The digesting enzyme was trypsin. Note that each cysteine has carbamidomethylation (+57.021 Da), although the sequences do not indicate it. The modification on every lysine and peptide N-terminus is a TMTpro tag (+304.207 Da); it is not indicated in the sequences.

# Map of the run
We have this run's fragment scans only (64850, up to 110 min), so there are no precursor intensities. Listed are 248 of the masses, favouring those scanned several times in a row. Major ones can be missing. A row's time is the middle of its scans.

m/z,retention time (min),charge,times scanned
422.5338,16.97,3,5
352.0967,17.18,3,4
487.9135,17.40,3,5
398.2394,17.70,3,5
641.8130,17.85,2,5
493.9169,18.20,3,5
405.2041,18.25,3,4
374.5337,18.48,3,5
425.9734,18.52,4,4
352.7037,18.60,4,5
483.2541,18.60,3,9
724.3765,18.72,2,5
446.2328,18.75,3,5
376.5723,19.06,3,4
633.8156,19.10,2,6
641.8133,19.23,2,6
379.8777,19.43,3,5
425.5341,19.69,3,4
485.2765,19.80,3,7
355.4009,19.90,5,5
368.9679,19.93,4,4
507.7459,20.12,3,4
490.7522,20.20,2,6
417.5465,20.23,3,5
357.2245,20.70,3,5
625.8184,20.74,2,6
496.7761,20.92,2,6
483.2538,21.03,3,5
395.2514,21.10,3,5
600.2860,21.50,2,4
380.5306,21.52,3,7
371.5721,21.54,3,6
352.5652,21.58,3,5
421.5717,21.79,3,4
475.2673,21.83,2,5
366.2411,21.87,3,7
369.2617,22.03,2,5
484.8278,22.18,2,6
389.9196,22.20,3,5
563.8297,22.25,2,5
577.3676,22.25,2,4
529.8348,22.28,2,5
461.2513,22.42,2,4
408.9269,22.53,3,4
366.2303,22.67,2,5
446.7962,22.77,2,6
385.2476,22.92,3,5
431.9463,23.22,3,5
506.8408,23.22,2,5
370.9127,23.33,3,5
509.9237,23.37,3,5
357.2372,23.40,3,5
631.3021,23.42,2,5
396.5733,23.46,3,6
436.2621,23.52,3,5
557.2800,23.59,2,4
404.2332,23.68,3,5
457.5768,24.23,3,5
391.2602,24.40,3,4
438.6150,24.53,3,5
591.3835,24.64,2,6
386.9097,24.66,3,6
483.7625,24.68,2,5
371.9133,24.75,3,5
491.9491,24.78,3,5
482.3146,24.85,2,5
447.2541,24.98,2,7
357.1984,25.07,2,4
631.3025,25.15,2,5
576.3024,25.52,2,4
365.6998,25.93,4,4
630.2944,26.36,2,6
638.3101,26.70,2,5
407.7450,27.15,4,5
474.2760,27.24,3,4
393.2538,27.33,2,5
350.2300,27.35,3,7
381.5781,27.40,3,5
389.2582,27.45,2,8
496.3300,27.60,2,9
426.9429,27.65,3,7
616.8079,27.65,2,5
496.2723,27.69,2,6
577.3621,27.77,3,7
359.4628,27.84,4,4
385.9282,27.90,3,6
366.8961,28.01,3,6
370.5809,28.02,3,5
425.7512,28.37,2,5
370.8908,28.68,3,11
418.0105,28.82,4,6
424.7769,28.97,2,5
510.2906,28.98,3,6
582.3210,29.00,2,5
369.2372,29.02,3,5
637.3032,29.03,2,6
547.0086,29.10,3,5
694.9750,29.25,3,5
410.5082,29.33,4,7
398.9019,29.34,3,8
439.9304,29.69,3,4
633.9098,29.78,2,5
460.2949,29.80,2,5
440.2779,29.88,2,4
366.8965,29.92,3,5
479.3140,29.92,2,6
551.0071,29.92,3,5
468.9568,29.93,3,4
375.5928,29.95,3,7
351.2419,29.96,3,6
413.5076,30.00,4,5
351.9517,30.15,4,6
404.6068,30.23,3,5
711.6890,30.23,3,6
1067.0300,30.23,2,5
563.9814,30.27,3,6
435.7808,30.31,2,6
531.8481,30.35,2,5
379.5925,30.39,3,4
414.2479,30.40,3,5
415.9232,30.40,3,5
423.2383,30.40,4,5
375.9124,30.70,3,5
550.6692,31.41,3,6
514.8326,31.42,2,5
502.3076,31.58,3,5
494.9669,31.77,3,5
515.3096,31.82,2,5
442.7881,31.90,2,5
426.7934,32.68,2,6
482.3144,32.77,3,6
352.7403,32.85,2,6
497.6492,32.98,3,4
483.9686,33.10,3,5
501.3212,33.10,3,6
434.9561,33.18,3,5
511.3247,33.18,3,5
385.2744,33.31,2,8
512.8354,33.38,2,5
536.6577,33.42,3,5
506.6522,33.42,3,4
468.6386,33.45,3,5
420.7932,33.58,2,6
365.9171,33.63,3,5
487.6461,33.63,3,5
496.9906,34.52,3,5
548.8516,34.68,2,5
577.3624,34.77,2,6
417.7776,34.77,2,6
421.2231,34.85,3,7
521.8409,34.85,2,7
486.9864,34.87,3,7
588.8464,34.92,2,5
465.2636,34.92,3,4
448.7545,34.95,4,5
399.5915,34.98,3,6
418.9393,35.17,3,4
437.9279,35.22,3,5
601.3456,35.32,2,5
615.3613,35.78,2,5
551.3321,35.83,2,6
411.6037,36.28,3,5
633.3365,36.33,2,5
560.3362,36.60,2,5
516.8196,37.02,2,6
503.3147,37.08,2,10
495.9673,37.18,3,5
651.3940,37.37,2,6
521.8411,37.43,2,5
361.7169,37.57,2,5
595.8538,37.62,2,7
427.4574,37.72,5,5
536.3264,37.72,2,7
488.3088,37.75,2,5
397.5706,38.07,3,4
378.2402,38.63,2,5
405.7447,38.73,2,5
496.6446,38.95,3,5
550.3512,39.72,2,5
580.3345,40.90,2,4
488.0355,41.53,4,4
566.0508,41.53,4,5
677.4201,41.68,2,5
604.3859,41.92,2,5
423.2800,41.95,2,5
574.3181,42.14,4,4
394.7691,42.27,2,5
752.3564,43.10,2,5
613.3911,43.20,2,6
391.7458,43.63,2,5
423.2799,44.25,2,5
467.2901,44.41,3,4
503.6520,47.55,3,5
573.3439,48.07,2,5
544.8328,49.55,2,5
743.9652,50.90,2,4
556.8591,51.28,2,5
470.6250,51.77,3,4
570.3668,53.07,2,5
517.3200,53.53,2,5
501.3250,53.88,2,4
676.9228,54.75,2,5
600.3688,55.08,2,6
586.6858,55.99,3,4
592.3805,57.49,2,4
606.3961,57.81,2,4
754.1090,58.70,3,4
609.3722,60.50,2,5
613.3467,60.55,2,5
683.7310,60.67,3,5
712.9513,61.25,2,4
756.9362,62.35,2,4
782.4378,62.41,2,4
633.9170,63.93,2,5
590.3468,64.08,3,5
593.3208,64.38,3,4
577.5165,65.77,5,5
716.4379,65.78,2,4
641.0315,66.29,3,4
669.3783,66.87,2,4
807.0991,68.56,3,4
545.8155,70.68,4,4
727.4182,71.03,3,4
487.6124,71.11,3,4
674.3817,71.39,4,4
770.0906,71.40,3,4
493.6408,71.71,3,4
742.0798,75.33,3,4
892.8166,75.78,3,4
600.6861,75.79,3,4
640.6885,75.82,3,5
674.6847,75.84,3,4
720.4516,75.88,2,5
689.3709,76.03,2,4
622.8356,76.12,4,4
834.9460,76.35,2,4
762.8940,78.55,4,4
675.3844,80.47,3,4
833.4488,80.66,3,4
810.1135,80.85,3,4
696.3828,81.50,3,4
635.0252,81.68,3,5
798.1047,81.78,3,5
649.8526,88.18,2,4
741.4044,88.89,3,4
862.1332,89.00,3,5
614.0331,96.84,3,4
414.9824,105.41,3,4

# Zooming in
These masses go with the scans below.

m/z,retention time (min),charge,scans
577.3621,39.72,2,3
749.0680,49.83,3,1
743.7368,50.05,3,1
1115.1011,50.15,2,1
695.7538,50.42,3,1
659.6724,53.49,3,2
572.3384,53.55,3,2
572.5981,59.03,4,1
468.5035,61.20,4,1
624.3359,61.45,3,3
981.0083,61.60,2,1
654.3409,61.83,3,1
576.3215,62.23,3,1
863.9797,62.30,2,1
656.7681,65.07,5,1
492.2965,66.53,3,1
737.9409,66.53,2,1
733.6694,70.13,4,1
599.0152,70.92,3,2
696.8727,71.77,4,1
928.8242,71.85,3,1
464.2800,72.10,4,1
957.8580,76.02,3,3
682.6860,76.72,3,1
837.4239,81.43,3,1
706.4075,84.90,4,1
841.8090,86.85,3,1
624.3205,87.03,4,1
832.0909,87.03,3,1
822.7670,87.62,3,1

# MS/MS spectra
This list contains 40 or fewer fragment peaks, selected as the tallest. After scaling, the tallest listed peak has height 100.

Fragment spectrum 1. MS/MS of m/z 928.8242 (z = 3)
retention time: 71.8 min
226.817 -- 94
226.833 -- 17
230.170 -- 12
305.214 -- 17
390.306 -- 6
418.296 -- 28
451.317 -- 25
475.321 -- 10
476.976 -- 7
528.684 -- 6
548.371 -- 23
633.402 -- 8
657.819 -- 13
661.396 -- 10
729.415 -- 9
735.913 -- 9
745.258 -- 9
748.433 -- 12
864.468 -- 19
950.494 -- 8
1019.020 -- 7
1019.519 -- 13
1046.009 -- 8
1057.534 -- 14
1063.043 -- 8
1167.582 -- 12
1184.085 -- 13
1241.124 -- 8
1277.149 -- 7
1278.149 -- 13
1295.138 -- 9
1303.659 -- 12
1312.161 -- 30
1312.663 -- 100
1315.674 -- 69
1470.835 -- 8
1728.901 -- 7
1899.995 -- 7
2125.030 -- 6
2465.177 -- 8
Interpretation: LGWSHGDQEIFTREEMIK
Probability: 90%
Peak assignments: y1 = 451.317, y9 = 1470.835, y9++ = 735.913, y11++ = 864.468, y13 = 1899.995, y13++ = 950.494, y14++ = 1019.020, y17++ = 1184.085, b1 = 418.296, b2 = 475.321, b3 = 661.396, b4 = 748.433, b7 = 1057.534, b9++ = 657.819, b17++ = 1167.582, a1 = 390.306, a3 = 633.402, tag ion = 305.214, y14++ M+1 = 1019.519

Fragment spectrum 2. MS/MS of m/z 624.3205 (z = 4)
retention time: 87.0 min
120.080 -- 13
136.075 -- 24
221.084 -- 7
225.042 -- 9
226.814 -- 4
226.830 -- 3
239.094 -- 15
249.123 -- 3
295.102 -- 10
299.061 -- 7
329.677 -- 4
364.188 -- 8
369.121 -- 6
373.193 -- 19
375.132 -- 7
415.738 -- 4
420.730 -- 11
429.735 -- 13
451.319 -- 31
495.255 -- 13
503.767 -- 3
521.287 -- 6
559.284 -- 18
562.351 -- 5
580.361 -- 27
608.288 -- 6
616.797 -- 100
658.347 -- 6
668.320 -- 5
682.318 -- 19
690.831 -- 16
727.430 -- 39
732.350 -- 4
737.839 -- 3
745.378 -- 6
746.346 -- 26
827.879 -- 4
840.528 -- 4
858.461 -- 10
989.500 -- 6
Interpretation: TDHSIMQDMQYIFEK
Probability: 99%
Peak assignments: y1 = 451.319, y2 = 580.361, y3 = 727.430, b2 = 521.287, b3 = 658.347, b3++ = 329.677, b4 = 745.378, b4++ = 373.193, b5 = 858.461, b5++ = 429.735, b6 = 989.500, b6++ = 495.255, b7++ = 559.284, b8++ = 616.797, b9++ = 682.318, b10++ = 746.346, b11++ = 827.879, y2-H2O = 562.351, b4-H2O++ = 364.188, b5-H2O++ = 420.730, b8-NH3++ = 608.288, b10-NH3++ = 737.839, internal-MQD = 375.132, Imm-F = 120.080, Imm-Y = 136.075

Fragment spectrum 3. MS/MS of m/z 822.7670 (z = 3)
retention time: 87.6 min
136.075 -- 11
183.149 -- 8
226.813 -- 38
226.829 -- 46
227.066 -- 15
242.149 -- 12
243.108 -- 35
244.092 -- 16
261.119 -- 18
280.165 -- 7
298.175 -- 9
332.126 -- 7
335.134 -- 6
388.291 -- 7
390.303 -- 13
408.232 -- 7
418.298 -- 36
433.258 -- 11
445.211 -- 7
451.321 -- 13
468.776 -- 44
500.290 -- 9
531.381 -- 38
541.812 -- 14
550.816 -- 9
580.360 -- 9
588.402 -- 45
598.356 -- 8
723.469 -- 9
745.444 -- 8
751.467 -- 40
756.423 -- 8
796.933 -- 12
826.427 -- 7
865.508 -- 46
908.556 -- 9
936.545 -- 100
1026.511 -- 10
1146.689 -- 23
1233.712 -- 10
Interpretation: IIGYNAPLSTQEGLAEMIQN
Probability: 90%
Peak assignments: y2 = 261.119, b1 = 418.298, b2 = 531.381, b3 = 588.402, b4 = 751.467, b5 = 865.508, b6 = 936.545, b8 = 1146.689, b9 = 1233.712, y2-H2O = 243.108, y2-NH3 = 244.092, a1 = 390.303, a4 = 723.469, a6 = 908.556, internal-IQ = 242.149, internal-PLS-H2O = 280.165, internal-PLS = 298.175, internal-AEM = 332.126, internal-GYN = 335.134, internal-LAEM = 445.211, Imm-Y = 136.075

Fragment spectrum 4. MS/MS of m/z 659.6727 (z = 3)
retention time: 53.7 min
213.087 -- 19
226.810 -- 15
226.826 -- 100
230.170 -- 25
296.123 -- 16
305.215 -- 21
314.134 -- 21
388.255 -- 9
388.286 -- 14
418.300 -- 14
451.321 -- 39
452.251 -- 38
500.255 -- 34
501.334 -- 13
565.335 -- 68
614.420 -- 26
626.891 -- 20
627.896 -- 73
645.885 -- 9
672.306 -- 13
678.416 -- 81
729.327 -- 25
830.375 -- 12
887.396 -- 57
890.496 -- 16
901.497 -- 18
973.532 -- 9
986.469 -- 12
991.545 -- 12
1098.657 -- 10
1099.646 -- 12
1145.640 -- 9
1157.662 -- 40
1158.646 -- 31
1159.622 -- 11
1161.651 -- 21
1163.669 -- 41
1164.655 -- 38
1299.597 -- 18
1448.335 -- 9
Interpretation: M[+15.9949]LLPDTVGTGGDSHTR
Probability: 99%
Peak assignments: y4 = 500.255, y6 = 672.306, y7 = 729.327, y8 = 830.375, y9 = 887.396, y10 = 986.469, y13 = 1299.597, b1 = 452.251, b2 = 565.335, b3 = 678.416, b5 = 890.496, b6 = 991.545, b2-CH4SO = 501.334, b3-CH4SO = 614.420, b6-H2O = 973.532, internal-PDT-H2O = 296.123, internal-PDT = 314.134, tag ion = 305.215

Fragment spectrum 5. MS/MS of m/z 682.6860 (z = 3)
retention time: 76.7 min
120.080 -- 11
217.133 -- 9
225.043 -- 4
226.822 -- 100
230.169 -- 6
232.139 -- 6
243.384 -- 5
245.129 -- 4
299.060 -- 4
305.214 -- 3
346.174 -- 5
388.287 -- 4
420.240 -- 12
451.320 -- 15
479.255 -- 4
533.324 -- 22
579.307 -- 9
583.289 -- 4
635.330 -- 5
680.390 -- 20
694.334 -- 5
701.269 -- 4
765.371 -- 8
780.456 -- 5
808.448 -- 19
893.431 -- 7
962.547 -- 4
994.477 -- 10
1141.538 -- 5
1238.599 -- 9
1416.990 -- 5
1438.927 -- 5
Interpretation: DIFQPFTQADTTTTR
Probability: 99%
Peak assignments: y5 = 579.307, y6 = 694.334, y7 = 765.371, y8 = 893.431, y9 = 994.477, y10 = 1141.538, y11 = 1238.599, b1 = 420.240, b2 = 533.324, b3 = 680.390, b4 = 808.448, a4 = 780.456, internal-PF-CO = 217.133, internal-PF = 245.129, internal-PFT = 346.174, Imm-F = 120.080, tag ion = 305.214

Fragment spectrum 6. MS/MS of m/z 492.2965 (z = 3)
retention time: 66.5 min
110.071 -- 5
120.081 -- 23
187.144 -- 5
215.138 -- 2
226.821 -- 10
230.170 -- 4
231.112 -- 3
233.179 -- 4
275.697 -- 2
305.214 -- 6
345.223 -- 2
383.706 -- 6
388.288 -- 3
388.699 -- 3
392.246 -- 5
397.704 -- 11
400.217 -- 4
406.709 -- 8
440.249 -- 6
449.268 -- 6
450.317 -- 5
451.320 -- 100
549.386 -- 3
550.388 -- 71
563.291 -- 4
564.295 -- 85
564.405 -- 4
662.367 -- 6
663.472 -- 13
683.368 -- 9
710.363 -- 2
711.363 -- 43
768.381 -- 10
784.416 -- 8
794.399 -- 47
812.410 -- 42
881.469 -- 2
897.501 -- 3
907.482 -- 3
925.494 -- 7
Interpretation: SGDFTLVK
Probability: 99%
Peak assignments: y1 = 451.320, y2 = 550.388, y2++ = 275.697, y3 = 663.472, b1 = 392.246, b2 = 449.268, b3 = 564.295, b4 = 711.363, b5 = 812.410, b6 = 925.494, b5-H2O = 794.399, b6-H2O = 907.482, a4 = 683.368, a5 = 784.416, a6 = 897.501, internal-TL-CO = 187.144, internal-TL = 215.138, Imm-F = 120.081, tag ion = 305.214

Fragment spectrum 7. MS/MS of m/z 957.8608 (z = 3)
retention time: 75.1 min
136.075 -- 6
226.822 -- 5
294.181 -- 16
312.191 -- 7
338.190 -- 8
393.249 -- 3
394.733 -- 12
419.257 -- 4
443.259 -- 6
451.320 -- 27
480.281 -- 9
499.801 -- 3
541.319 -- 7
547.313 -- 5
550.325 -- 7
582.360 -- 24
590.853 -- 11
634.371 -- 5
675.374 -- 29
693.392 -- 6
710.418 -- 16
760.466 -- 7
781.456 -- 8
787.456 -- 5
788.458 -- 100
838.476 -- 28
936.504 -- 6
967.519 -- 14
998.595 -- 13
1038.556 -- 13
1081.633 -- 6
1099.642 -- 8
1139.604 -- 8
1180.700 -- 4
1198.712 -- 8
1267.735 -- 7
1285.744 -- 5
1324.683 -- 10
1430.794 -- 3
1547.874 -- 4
Interpretation: NQQLPLTVSYVGQTAEGAQMK
Probability: 90%
Peak assignments: y1 = 451.320, y2 = 582.360, y3 = 710.418, y4 = 781.456, y5 = 838.476, y6 = 967.519, y7 = 1038.556, y8 = 1139.604, y10 = 1324.683, b1 = 419.257, b2 = 547.313, b3 = 675.374, b4 = 788.458, b6 = 998.595, b7 = 1099.642, b8 = 1198.712, b9 = 1285.744, b11 = 1547.874, y3-NH3 = 693.392, b7-H2O = 1081.633, b8-H2O = 1180.700, b9-H2O = 1267.735, b10-H2O = 1430.794, a4 = 760.466, internal-PLT-H2O = 294.181, internal-PLT = 312.191, Imm-Y = 136.075

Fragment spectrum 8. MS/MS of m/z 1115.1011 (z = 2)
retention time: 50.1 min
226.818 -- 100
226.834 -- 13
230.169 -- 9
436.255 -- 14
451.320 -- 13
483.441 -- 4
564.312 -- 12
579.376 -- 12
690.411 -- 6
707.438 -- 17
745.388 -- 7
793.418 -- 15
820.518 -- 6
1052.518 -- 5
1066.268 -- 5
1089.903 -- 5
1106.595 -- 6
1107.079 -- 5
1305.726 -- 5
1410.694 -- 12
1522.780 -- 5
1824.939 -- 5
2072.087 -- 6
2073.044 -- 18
Interpretation: MQTQMQTQQIQQK
Probability: 99%
Peak assignments: y1 = 451.320, y2 = 579.376, y3 = 707.438, y4 = 820.518, y8 = 1305.726, b1 = 436.255, b2 = 564.312, b4 = 793.418, b6 = 1052.518, b10 = 1522.780, y3-NH3 = 690.411, prec-NH3++ = 1106.595

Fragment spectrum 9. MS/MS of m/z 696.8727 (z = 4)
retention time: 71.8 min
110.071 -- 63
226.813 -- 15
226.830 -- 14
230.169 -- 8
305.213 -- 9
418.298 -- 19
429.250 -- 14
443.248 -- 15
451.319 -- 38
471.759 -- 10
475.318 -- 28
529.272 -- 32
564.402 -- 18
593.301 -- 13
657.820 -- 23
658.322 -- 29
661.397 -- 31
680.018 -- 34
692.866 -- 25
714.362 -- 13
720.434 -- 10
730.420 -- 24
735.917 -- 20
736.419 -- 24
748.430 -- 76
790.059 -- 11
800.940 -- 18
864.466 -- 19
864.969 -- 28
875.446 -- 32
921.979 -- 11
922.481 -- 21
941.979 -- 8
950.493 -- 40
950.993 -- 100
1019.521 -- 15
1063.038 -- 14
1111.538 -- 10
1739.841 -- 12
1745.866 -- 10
Same neutral mass as scan 1, in a different charge state and at about the same time. Shared peaks include that scan's b2, b3, b4, b9++, y1, y9++, y11++ and y13++.
Interpretation: LGWSHGDQEIFTREEMIK
Probability: 99%
Peak assignments: y1 = 451.319, y2 = 564.402, y9++ = 735.917, y11++ = 864.466, y12++ = 921.979, y13++ = 950.493, b1 = 418.298, b2 = 475.318, b3 = 661.397, b4 = 748.430, b5++ = 443.248, b6++ = 471.759, b7++ = 529.272, b8++ = 593.301, b9++ = 657.820, b10++ = 714.362, y13-NH3++ = 941.979, b4-H2O = 730.420, a4 = 720.434, Imm-H = 110.071, tag ion = 305.213, b9++ M+1 = 658.322, y9++ M+1 = 736.419, y11++ M+1 = 864.969, y12++ M+1 = 922.481

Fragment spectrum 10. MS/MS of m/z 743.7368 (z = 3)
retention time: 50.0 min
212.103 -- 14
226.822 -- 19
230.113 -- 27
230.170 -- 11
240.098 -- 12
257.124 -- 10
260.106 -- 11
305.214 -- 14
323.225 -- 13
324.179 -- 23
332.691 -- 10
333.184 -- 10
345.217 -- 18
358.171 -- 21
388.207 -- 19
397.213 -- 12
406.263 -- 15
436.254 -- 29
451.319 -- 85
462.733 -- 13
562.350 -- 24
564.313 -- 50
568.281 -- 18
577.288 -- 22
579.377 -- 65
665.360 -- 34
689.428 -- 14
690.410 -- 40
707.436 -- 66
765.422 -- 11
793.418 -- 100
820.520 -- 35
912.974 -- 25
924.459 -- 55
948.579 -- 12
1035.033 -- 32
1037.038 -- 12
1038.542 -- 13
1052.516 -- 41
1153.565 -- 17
The same neutral mass as scan 8, at another charge and at about the same time. The peaks in common include scan 8's b1, b2, b4, b6, y1, y2, y3 and y4.
Interpretation: MQTQMQTQQIQQK
Probability: 99%
Peak assignments: y1 = 451.319, y2 = 579.377, y3 = 707.436, y4 = 820.520, y5 = 948.579, b1 = 436.254, b2 = 564.313, b3 = 665.360, b4 = 793.418, b5 = 924.459, b6 = 1052.516, b7 = 1153.565, y2-NH3 = 562.350, y3-H2O = 689.428, y3-NH3 = 690.410, a4 = 765.422, internal-QT-H2O = 212.103, internal-QT = 230.113, internal-QQ = 257.124, internal-QM = 260.106, internal-QTQ = 358.171, tag ion = 305.214

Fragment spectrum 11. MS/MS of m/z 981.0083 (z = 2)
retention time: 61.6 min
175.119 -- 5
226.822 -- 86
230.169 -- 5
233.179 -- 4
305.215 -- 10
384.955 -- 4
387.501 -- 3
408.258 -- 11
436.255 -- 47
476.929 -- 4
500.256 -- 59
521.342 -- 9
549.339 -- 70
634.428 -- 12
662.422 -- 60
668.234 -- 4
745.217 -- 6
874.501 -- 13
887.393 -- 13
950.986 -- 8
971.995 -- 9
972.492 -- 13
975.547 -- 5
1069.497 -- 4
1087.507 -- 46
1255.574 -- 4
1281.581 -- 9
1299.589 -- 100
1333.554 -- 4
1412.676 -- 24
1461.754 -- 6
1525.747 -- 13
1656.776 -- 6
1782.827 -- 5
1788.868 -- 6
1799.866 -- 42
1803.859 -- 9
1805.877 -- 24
Relative to scan 4, this peptide measures about 15.99 Da lighter. Recurring here: scan 4's y4, y9 and y13. Shifted by that mass: scan 4's b1 to 436.255, b2 to 549.339, b3 to 662.422, b5 to 874.501, b6 to 975.547.
Interpretation: MLLPDTVGTGGDSHTR
Probability: 99%
Peak assignments: y1 = 175.119, y4 = 500.256, y9 = 887.393, y11 = 1087.507, y13 = 1299.589, y14 = 1412.676, y15 = 1525.747, b1 = 436.255, b2 = 549.339, b3 = 662.422, b5 = 874.501, b6 = 975.547, b12 = 1461.754, y11-H2O = 1069.497, y13-H2O = 1281.581, a1 = 408.258, a2 = 521.342, a3 = 634.428, prec-H2O++ = 971.995, prec-NH3++ = 972.492, tag ion = 305.215

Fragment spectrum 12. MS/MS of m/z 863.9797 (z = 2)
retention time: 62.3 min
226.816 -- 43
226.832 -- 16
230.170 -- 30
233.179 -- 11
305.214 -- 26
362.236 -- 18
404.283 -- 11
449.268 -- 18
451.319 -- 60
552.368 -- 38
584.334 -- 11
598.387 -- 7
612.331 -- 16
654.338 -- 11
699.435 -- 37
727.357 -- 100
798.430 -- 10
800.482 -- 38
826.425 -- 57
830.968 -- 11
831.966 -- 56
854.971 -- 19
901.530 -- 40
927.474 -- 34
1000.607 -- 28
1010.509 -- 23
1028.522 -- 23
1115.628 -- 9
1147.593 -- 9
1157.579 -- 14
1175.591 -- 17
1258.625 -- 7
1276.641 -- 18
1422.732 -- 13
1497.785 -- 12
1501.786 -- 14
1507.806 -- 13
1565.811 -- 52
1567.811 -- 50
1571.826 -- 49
Interpretation: GSYDVTTFTK
Probability: 99%
Peak assignments: y1 = 451.319, y2 = 552.368, y3 = 699.435, y4 = 800.482, y5 = 901.530, y6 = 1000.607, y7 = 1115.628, b1 = 362.236, b2 = 449.268, b3 = 612.331, b4 = 727.357, b5 = 826.425, b6 = 927.474, b7 = 1028.522, b8 = 1175.591, b9 = 1276.641, b7-H2O = 1010.509, b8-H2O = 1157.579, b9-H2O = 1258.625, a3 = 584.334, a5 = 798.430, a8 = 1147.593, prec-H2O++ = 854.971, tag ion = 305.214

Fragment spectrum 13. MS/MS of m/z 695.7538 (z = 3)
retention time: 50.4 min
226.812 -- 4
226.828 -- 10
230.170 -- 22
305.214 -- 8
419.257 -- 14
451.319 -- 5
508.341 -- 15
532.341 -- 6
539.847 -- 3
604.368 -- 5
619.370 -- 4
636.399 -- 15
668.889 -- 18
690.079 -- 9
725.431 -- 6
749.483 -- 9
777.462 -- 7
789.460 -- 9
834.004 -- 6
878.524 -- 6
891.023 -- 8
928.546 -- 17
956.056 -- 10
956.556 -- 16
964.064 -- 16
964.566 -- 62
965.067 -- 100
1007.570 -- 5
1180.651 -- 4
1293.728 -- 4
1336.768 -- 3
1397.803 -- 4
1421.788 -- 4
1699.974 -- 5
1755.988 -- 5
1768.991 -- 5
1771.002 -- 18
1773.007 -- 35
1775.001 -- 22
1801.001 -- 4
Interpretation: NLGGKEEIQGK
Probability: 99%
Peak assignments: y1 = 451.319, y2 = 508.341, y3 = 636.399, y4 = 749.483, y5 = 878.524, y6 = 1007.570, y9++ = 777.462, y10++ = 834.004, b1 = 419.257, b2 = 532.341, b5++ = 539.847, b6++ = 604.368, b7 = 1336.768, b7++ = 668.889, b8++ = 725.431, b9++ = 789.460, y3-NH3 = 619.370, prec-NH3+++ = 690.079, tag ion = 305.214

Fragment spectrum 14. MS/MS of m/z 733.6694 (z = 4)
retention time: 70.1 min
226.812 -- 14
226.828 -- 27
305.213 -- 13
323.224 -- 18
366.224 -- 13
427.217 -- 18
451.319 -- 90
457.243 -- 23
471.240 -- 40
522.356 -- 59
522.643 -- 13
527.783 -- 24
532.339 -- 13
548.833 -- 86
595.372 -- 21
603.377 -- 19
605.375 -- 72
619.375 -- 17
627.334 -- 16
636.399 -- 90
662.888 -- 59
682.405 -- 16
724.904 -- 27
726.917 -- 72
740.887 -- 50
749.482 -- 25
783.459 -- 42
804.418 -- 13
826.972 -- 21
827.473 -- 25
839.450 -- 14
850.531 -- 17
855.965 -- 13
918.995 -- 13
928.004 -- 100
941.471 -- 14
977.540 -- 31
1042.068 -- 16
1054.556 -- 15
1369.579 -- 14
Interpretation: SSNAKIDQLSSDVQTLNAK
Probability: 99%
Peak assignments: y1 = 451.319, y2 = 522.356, y3 = 636.399, y4 = 749.482, y5 = 850.531, b5++ = 548.833, b6++ = 605.375, b7++ = 662.888, b8++ = 726.917, b9++ = 783.459, b10++ = 826.972, b12++ = 928.004, b13++ = 977.540, y3-NH3 = 619.375, b12-H2O++ = 918.995, internal-QTLN = 457.243, tag ion = 305.213, b10++ M+1 = 827.473

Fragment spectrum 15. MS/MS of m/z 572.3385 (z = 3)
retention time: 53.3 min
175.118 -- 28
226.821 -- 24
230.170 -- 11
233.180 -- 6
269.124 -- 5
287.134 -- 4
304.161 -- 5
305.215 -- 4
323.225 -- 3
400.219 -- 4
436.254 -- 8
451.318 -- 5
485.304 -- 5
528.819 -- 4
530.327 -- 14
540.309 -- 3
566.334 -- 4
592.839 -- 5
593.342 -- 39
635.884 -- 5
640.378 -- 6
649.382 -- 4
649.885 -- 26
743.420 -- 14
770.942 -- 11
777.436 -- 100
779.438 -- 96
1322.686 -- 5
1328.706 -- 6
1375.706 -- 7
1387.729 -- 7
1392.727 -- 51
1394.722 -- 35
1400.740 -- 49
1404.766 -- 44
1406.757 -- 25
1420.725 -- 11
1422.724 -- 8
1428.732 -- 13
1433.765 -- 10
Interpretation: MTKSELIER
Probability: 99%
Peak assignments: y1 = 175.118, y2 = 304.161, y4 = 530.327, y8++ = 640.378, b1 = 436.254, b3++ = 485.304, b4++ = 528.819, b5++ = 593.342, b6++ = 649.885, b8++ = 770.942, y2-NH3 = 287.134, y3-NH3 = 400.219, prec-H2O+++ = 566.334, internal-KSE = 649.382, tag ion = 305.215

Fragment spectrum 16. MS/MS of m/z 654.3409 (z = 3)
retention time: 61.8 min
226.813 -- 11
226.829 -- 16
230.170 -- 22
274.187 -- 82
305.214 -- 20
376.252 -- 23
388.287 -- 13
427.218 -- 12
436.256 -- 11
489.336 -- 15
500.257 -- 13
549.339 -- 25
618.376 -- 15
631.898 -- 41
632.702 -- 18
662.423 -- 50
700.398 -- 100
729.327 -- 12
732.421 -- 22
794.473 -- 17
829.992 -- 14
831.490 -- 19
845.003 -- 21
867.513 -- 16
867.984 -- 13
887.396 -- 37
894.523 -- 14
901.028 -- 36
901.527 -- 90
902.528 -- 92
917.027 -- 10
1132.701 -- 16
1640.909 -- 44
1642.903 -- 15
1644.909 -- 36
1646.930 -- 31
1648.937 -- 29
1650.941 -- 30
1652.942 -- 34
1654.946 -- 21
Same neutral mass as scan 11, in a different charge state and at about the same time. Shared peaks include scan 11's b1, b2, b3, y4 and y9.
Interpretation: MLLPDTVGTGGDSHTR
Probability: 90%
Peak assignments: y4 = 500.257, y7 = 729.327, y9 = 887.396, b1 = 436.256, b2 = 549.339, b3 = 662.423, tag ion = 305.214
Apparently also in the isolation window: ALENVKPSIEVR (3+, m/z 655.07): y2 = 274.187, b2 = 489.336, b3 = 618.376, y6 = 700.398, b4 = 732.421, b5 = 831.490, y7 = 1132.701

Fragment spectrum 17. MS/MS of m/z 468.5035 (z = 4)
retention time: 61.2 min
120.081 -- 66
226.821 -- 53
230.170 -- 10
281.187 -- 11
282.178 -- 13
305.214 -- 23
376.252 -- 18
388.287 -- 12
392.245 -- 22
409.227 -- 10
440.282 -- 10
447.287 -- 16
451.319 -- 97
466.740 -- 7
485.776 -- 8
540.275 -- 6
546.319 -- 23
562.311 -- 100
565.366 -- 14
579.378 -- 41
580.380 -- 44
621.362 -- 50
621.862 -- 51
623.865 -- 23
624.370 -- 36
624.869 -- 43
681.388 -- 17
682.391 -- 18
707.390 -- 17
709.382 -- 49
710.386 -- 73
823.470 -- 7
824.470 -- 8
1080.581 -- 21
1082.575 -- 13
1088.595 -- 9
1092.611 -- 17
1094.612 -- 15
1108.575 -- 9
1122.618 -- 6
Interpretation: SPGVFFDHDGGK
Probability: 99%
Peak assignments: y1 = 451.319, y3 = 565.366, y5++ = 409.227, y6++ = 466.740, y7++ = 540.275, b1 = 392.245, b3 = 546.319, Imm-F = 120.081, tag ion = 305.214

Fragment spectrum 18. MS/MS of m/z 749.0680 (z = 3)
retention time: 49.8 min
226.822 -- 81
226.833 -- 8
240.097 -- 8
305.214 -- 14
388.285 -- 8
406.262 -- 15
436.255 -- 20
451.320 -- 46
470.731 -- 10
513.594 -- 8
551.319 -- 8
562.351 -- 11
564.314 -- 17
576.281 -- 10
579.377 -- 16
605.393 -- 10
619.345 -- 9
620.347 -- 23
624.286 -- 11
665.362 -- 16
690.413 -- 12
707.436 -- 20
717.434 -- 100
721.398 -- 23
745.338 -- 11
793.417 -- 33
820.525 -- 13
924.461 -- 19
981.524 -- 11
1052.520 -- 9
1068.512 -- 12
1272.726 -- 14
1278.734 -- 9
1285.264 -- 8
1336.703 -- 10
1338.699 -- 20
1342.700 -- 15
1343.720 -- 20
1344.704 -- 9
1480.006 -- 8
Against scan 10, the neutral mass is about 15.99 Da heavier. The peaks in common include scan 10's b1, b2, b3, b4, y1, y2, y3 and y4. Shifted by that mass: that scan's b6 to 1068.512.
Interpretation: MQTQM[+15.9949]QTQQIQQK
Probability: 99%
Peak assignments: y1 = 451.320, y2 = 579.377, y3 = 707.436, y4 = 820.525, b1 = 436.255, b2 = 564.314, b3 = 665.362, b4 = 793.417, b6 = 1068.512, y2-NH3 = 562.351, y3-NH3 = 690.413, tag ion = 305.214

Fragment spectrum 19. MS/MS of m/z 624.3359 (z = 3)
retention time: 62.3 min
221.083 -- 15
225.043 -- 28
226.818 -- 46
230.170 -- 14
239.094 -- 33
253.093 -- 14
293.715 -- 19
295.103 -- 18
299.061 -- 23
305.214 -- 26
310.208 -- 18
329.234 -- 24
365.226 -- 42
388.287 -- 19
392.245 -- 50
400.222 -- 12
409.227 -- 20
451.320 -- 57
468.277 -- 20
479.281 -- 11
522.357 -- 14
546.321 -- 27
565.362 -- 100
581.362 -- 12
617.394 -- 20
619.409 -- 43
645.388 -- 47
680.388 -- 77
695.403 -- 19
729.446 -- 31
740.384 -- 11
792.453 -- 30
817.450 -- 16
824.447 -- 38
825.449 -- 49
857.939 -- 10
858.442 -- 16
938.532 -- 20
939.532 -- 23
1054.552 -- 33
Same neutral mass as scan 17, at another charge. Shared peaks include that scan's b1, b3, y1, y3 and y5++.
Interpretation: SPGVFFDHDGGK
Probability: 99%
Peak assignments: y1 = 451.320, y3 = 565.362, y4 = 680.388, y5 = 817.450, y5++ = 409.227, y11++ = 740.384, b1 = 392.245, b3 = 546.321, b4 = 645.388, b5 = 792.453, b6 = 939.532, b7 = 1054.552, y5-H2O++ = 400.222, a4 = 617.394, internal-DH = 253.093, tag ion = 305.214

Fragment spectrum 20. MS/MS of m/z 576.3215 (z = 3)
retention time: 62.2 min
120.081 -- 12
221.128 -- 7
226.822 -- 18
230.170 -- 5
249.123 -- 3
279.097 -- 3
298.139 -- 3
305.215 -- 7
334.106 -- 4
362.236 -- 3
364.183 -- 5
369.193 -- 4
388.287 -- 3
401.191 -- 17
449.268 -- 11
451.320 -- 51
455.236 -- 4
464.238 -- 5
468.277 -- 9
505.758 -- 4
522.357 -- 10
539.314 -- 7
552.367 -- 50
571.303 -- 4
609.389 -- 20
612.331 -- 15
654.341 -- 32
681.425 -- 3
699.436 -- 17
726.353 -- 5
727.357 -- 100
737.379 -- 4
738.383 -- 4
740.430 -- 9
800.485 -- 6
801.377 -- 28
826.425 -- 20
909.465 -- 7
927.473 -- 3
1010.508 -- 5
The same neutral mass as scan 12, at another charge and at about the same time. Shared peaks include scan 12's b3, b4, b5, b6, y1, y2, y3 and y4.
Interpretation: GSYDVTTFTK
Probability: 99%
Peak assignments: y1 = 451.320, y2 = 552.367, y3 = 699.436, y4 = 800.485, b1 = 362.236, b2 = 449.268, b3 = 612.331, b4 = 727.357, b5 = 826.425, b6 = 927.473, y3-H2O = 681.425, b6-H2O = 909.465, b7-H2O = 1010.508, internal-TF-CO = 221.128, internal-TF = 249.123, internal-YD = 279.097, Imm-F = 120.081, tag ion = 305.215
Apparently also in the isolation window: YADM[+15.9949]LAMSAK (3+, m/z 575.64): y2 = 522.357, b2 = 539.314, y3 = 609.389, b3 = 654.341, y4 = 740.430, b4 = 801.377

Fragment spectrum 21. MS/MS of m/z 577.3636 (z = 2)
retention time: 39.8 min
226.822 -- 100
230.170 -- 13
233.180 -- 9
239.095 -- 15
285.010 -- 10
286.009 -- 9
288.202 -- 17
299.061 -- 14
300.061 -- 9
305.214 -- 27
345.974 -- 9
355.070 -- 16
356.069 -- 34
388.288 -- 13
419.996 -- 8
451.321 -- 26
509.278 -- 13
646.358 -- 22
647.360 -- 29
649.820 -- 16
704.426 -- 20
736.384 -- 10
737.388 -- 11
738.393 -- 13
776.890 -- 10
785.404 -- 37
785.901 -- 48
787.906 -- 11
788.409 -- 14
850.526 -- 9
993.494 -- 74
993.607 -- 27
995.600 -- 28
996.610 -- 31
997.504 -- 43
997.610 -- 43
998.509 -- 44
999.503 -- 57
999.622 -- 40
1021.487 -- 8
Interpretation: none found

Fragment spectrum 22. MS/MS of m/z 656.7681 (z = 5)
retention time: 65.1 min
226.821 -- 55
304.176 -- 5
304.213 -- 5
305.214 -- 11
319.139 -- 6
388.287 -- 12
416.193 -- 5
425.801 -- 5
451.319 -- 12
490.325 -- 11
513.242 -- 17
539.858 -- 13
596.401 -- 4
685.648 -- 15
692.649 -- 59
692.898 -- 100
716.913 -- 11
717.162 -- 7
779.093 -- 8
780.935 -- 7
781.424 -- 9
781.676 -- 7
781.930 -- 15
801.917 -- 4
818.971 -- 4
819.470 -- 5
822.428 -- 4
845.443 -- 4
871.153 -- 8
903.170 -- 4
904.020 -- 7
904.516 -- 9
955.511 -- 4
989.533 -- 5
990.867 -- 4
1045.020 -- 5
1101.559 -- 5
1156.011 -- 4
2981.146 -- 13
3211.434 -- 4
Interpretation: LKEVLGSEGDEIRGNEKPPHY
Probability: 90%
Peak assignments: y2 = 319.139, y3 = 416.193, y4 = 513.242, y16++ = 1045.020, y17++ = 1101.559, b2++ = 425.801, b3++ = 490.325, b4++ = 539.858, b5++ = 596.401, b10++ = 818.971, b16+++ = 779.093, tag ion = 305.214, b10++ M+1 = 819.470

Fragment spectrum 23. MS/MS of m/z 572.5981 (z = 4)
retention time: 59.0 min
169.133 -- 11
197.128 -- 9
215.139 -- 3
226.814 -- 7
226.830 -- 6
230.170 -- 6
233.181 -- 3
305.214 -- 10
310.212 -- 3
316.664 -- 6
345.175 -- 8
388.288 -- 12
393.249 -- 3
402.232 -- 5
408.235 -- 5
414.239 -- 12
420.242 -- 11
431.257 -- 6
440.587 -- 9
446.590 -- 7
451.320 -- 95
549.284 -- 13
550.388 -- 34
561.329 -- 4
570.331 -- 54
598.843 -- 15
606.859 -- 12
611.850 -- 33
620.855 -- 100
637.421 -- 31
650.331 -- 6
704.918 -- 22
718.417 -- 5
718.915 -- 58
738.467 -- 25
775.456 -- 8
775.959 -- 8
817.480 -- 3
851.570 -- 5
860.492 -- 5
Interpretation: DETGKTPVLTSVK
Probability: 99%
Peak assignments: y1 = 451.320, y2 = 550.388, y3 = 637.421, y4 = 738.467, b1 = 420.242, b2 = 549.284, b3 = 650.331, b5++ = 570.331, b6++ = 620.855, b8++ = 718.915, b9++ = 775.456, y3-H2O++ = 310.212, b5-H2O++ = 561.329, b6-H2O++ = 611.850, b11-H2O++ = 860.492, internal-PV-CO = 169.133, internal-PV = 197.128, internal-LT = 215.139, tag ion = 305.214, b9++ M+1 = 775.959

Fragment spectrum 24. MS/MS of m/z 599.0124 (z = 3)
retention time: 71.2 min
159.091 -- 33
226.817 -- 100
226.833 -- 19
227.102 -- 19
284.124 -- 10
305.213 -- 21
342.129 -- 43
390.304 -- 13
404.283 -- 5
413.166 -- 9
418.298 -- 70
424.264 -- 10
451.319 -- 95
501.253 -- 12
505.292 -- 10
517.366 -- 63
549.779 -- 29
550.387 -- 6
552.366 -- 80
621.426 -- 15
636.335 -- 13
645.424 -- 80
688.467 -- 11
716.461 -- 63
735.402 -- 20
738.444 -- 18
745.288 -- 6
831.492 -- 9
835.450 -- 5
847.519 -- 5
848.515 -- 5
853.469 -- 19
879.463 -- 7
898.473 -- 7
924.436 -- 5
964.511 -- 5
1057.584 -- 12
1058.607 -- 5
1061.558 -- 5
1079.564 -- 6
Interpretation: LVQAPEDWTK
Probability: 99%
Peak assignments: y1 = 451.319, y2 = 552.366, y3 = 738.444, y4 = 853.469, y6 = 1079.564, b1 = 418.298, b2 = 517.366, b3 = 645.424, b4 = 716.461, b7 = 1057.584, y5-H2O = 964.511, y6-H2O = 1061.558, a1 = 390.304, a4 = 688.467, internal-PE = 227.102, internal-PED = 342.129, internal-APED = 413.166, Imm-W = 159.091, tag ion = 305.213

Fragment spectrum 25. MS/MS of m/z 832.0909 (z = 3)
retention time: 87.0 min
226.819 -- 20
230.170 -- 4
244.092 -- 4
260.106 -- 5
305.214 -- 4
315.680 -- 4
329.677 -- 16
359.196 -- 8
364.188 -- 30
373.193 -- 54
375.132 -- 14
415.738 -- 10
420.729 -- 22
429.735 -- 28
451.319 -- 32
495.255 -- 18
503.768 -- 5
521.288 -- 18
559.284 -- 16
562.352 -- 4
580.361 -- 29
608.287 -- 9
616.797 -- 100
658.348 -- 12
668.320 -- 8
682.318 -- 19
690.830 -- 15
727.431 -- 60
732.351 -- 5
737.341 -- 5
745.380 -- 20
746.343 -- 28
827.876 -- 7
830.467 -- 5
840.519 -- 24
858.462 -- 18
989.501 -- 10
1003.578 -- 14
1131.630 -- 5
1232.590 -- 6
Same neutral mass as scan 2, in a different charge state and at about the same time. The peaks in common include scan 2's b7++, b8++, b9++, b10++, b11++, y1, y2 and y3.
Interpretation: TDHSIMQDMQYIFEK
Probability: 99%
Peak assignments: y1 = 451.319, y2 = 580.361, y3 = 727.431, y4 = 840.519, y5 = 1003.578, y6 = 1131.630, b2 = 521.288, b3 = 658.348, b3++ = 329.677, b4 = 745.380, b4++ = 373.193, b5 = 858.462, b5++ = 429.735, b6 = 989.501, b6++ = 495.255, b7++ = 559.284, b8 = 1232.590, b8++ = 616.797, b9++ = 682.318, b10++ = 746.343, b11++ = 827.876, y2-H2O = 562.352, b4-H2O++ = 364.188, b5-H2O++ = 420.729, b8-NH3++ = 608.287, b10-H2O++ = 737.341, a5 = 830.467, internal-QD = 244.092, internal-MQ = 260.106, internal-MQD = 375.132, tag ion = 305.214

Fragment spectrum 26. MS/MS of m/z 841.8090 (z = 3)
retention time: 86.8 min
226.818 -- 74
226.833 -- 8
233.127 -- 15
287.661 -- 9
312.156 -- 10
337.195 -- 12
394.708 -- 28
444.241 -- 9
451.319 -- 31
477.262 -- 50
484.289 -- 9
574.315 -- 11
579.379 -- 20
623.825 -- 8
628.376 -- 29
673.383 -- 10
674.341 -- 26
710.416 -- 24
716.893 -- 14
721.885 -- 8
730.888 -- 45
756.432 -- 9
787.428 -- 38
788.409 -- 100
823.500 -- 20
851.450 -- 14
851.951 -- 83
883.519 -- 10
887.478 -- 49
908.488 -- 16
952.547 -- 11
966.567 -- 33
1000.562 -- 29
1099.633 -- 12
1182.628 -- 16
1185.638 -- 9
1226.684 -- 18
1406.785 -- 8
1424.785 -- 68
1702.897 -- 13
Interpretation: no reliable match

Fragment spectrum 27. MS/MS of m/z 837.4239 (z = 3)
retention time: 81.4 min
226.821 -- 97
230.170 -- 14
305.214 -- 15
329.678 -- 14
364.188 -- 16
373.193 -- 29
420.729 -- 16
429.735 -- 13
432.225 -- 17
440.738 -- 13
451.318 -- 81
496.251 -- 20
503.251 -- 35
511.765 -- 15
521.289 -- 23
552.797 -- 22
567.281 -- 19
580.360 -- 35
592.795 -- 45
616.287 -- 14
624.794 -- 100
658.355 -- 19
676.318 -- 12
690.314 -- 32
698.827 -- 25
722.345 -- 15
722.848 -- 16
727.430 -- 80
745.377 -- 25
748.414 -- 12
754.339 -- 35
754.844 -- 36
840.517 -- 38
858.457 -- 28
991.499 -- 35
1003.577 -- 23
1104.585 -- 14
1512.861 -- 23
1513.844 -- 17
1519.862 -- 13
Compared with scan 2, the neutral mass is about 16.00 Da heavier. Shared peaks include scan 2's b3++, b4, b4++, b5, b5++, y1, y2 and y3. Moved by the same mass, divided by the ion's charge: that scan's b6++ to 503.251, b7++ to 567.281, b8++ to 624.794, b9++ to 690.314, b10++ to 754.339.
Interpretation: TDHSIM[+15.9949]QDMQYIFEK
Probability: 99%
Peak assignments: y1 = 451.318, y2 = 580.360, y3 = 727.430, y4 = 840.517, y5 = 1003.577, b2 = 521.289, b3++ = 329.678, b4 = 745.377, b4++ = 373.193, b5 = 858.457, b5++ = 429.735, b6++ = 503.251, b7++ = 567.281, b8++ = 624.794, b9++ = 690.314, b10++ = 754.339, b4-H2O++ = 364.188, b5-H2O++ = 420.729, b8-NH3++ = 616.287, tag ion = 305.214, b10++ M+1 = 754.844

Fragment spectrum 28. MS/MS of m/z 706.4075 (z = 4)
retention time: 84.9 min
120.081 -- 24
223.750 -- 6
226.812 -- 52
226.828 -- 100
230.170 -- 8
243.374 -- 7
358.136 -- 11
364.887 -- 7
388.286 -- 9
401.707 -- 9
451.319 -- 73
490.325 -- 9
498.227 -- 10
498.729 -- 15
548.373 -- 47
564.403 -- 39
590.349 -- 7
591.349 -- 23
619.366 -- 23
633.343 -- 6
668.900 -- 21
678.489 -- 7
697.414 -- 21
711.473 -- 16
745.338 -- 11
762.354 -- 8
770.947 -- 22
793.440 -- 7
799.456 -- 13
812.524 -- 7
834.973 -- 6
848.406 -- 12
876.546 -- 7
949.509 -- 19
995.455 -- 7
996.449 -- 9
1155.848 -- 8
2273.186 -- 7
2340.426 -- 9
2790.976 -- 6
Interpretation: ELKEEVGFGANDLTFLK
Probability: 99%
Peak assignments: y1 = 451.319, y2 = 564.403, y3 = 711.473, y4 = 812.524, y12++ = 793.440, b3++ = 490.325, b5++ = 619.366, b6++ = 668.900, b7++ = 697.414, b8++ = 770.947, b9++ = 799.456, b10++ = 834.973, b12++ = 949.509, internal-GAND = 358.136, Imm-F = 120.081

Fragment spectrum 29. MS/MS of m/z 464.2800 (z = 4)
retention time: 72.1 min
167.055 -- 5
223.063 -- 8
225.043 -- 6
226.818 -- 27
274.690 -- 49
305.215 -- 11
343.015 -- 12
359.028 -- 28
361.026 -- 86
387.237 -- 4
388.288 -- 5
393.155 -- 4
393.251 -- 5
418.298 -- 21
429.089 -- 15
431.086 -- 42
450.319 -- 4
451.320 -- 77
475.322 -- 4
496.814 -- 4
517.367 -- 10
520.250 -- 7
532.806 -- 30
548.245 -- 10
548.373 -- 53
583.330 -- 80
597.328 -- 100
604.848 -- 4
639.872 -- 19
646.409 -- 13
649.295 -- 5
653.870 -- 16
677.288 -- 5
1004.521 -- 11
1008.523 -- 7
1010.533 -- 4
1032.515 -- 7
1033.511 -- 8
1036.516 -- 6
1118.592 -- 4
Interpretation: LVEFRDELPK
Probability: 99%
Peak assignments: y1 = 451.320, y2 = 548.373, y2++ = 274.690, y7++ = 604.848, b1 = 418.298, b2 = 517.367, b3 = 646.409, b6++ = 532.806, b7++ = 597.328, b8++ = 653.870, y4-NH3++ = 387.237, internal-EFRD = 548.245, tag ion = 305.215

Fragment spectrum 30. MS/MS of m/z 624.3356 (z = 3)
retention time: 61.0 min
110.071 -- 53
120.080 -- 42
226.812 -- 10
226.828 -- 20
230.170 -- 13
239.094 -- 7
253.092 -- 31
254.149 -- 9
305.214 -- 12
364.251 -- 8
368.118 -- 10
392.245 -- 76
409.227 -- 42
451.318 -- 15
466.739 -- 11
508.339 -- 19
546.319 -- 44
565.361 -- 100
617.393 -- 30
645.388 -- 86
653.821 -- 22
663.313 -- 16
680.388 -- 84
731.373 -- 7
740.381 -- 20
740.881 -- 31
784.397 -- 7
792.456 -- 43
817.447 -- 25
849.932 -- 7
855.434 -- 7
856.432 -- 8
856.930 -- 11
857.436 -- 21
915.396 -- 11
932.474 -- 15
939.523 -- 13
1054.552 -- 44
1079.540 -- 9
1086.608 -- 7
The same neutral mass as scan 17, in a different charge state and at about the same time. Shared peaks include that scan's b1, b3, y1, y3, y5++ and y6++.
Interpretation: SPGVFFDHDGGK
Probability: 99%
Peak assignments: y1 = 451.318, y2 = 508.339, y3 = 565.361, y4 = 680.388, y5 = 817.447, y5++ = 409.227, y6 = 932.474, y6++ = 466.739, y7 = 1079.540, y11++ = 740.381, b1 = 392.245, b3 = 546.319, b4 = 645.388, b5 = 792.456, b6 = 939.523, b7 = 1054.552, b9++ = 653.821, y11-H2O++ = 731.373, a1 = 364.251, a4 = 617.393, internal-DH = 253.092, internal-PGV = 254.149, internal-DHD = 368.118, internal-PGVFFD = 663.313, Imm-H = 110.071, Imm-F = 120.080, tag ion = 305.214, y11++ M+1 = 740.881

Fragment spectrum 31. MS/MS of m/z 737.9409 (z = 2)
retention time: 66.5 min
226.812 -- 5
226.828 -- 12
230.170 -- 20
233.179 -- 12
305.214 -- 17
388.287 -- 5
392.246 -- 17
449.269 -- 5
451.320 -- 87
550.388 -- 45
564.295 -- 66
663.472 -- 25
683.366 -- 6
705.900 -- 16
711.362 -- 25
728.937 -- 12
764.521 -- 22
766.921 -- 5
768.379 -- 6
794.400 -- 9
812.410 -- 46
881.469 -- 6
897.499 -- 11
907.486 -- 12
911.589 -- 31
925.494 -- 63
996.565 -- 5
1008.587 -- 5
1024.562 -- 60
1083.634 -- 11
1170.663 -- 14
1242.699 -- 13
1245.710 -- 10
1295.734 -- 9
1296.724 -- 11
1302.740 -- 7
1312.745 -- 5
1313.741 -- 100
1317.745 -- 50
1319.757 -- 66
The same neutral mass as scan 6, in a different charge state and at about the same time. Recurring here: that scan's b2, b3, b4, b5, b6, y1, y2 and y3.
Interpretation: SGDFTLVK
Probability: 99%
Peak assignments: y1 = 451.320, y2 = 550.388, y3 = 663.472, y4 = 764.521, y5 = 911.589, y7 = 1083.634, b1 = 392.246, b2 = 449.269, b3 = 564.295, b4 = 711.362, b5 = 812.410, b6 = 925.494, b7 = 1024.562, b5-H2O = 794.400, b6-H2O = 907.486, a4 = 683.366, a6 = 897.499, a7 = 996.565, prec-H2O++ = 728.937, tag ion = 305.214

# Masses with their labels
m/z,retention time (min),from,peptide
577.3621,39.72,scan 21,unknown
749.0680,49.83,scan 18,MQTQM[+15.9949]QTQQIQQK
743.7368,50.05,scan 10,MQTQMQTQQIQQK
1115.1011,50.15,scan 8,MQTQMQTQQIQQK
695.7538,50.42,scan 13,NLGGKEEIQGK
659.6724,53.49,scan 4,M[+15.9949]LLPDTVGTGGDSHTR
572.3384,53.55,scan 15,MTKSELIER
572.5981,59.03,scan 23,DETGKTPVLTSVK
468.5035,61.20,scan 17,SPGVFFDHDGGK
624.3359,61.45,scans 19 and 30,SPGVFFDHDGGK
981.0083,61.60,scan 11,MLLPDTVGTGGDSHTR
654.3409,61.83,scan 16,MLLPDTVGTGGDSHTR
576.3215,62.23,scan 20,GSYDVTTFTK
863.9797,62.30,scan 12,GSYDVTTFTK
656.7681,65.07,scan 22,LKEVLGSEGDEIRGNEKPPHY
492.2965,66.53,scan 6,SGDFTLVK
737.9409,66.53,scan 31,SGDFTLVK
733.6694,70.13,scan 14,SSNAKIDQLSSDVQTLNAK
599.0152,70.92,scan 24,LVQAPEDWTK
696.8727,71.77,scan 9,LGWSHGDQEIFTREEMIK
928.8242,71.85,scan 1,LGWSHGDQEIFTREEMIK
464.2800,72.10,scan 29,LVEFRDELPK
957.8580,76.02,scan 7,NQQLPLTVSYVGQTAEGAQMK
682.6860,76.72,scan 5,DIFQPFTQADTTTTR
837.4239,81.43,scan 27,TDHSIM[+15.9949]QDMQYIFEK
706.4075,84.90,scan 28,ELKEEVGFGANDLTFLK
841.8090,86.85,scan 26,unknown
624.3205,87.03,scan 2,TDHSIMQDMQYIFEK
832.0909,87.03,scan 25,TDHSIMQDMQYIFEK
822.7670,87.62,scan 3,IIGYNAPLSTQEGLAEMIQN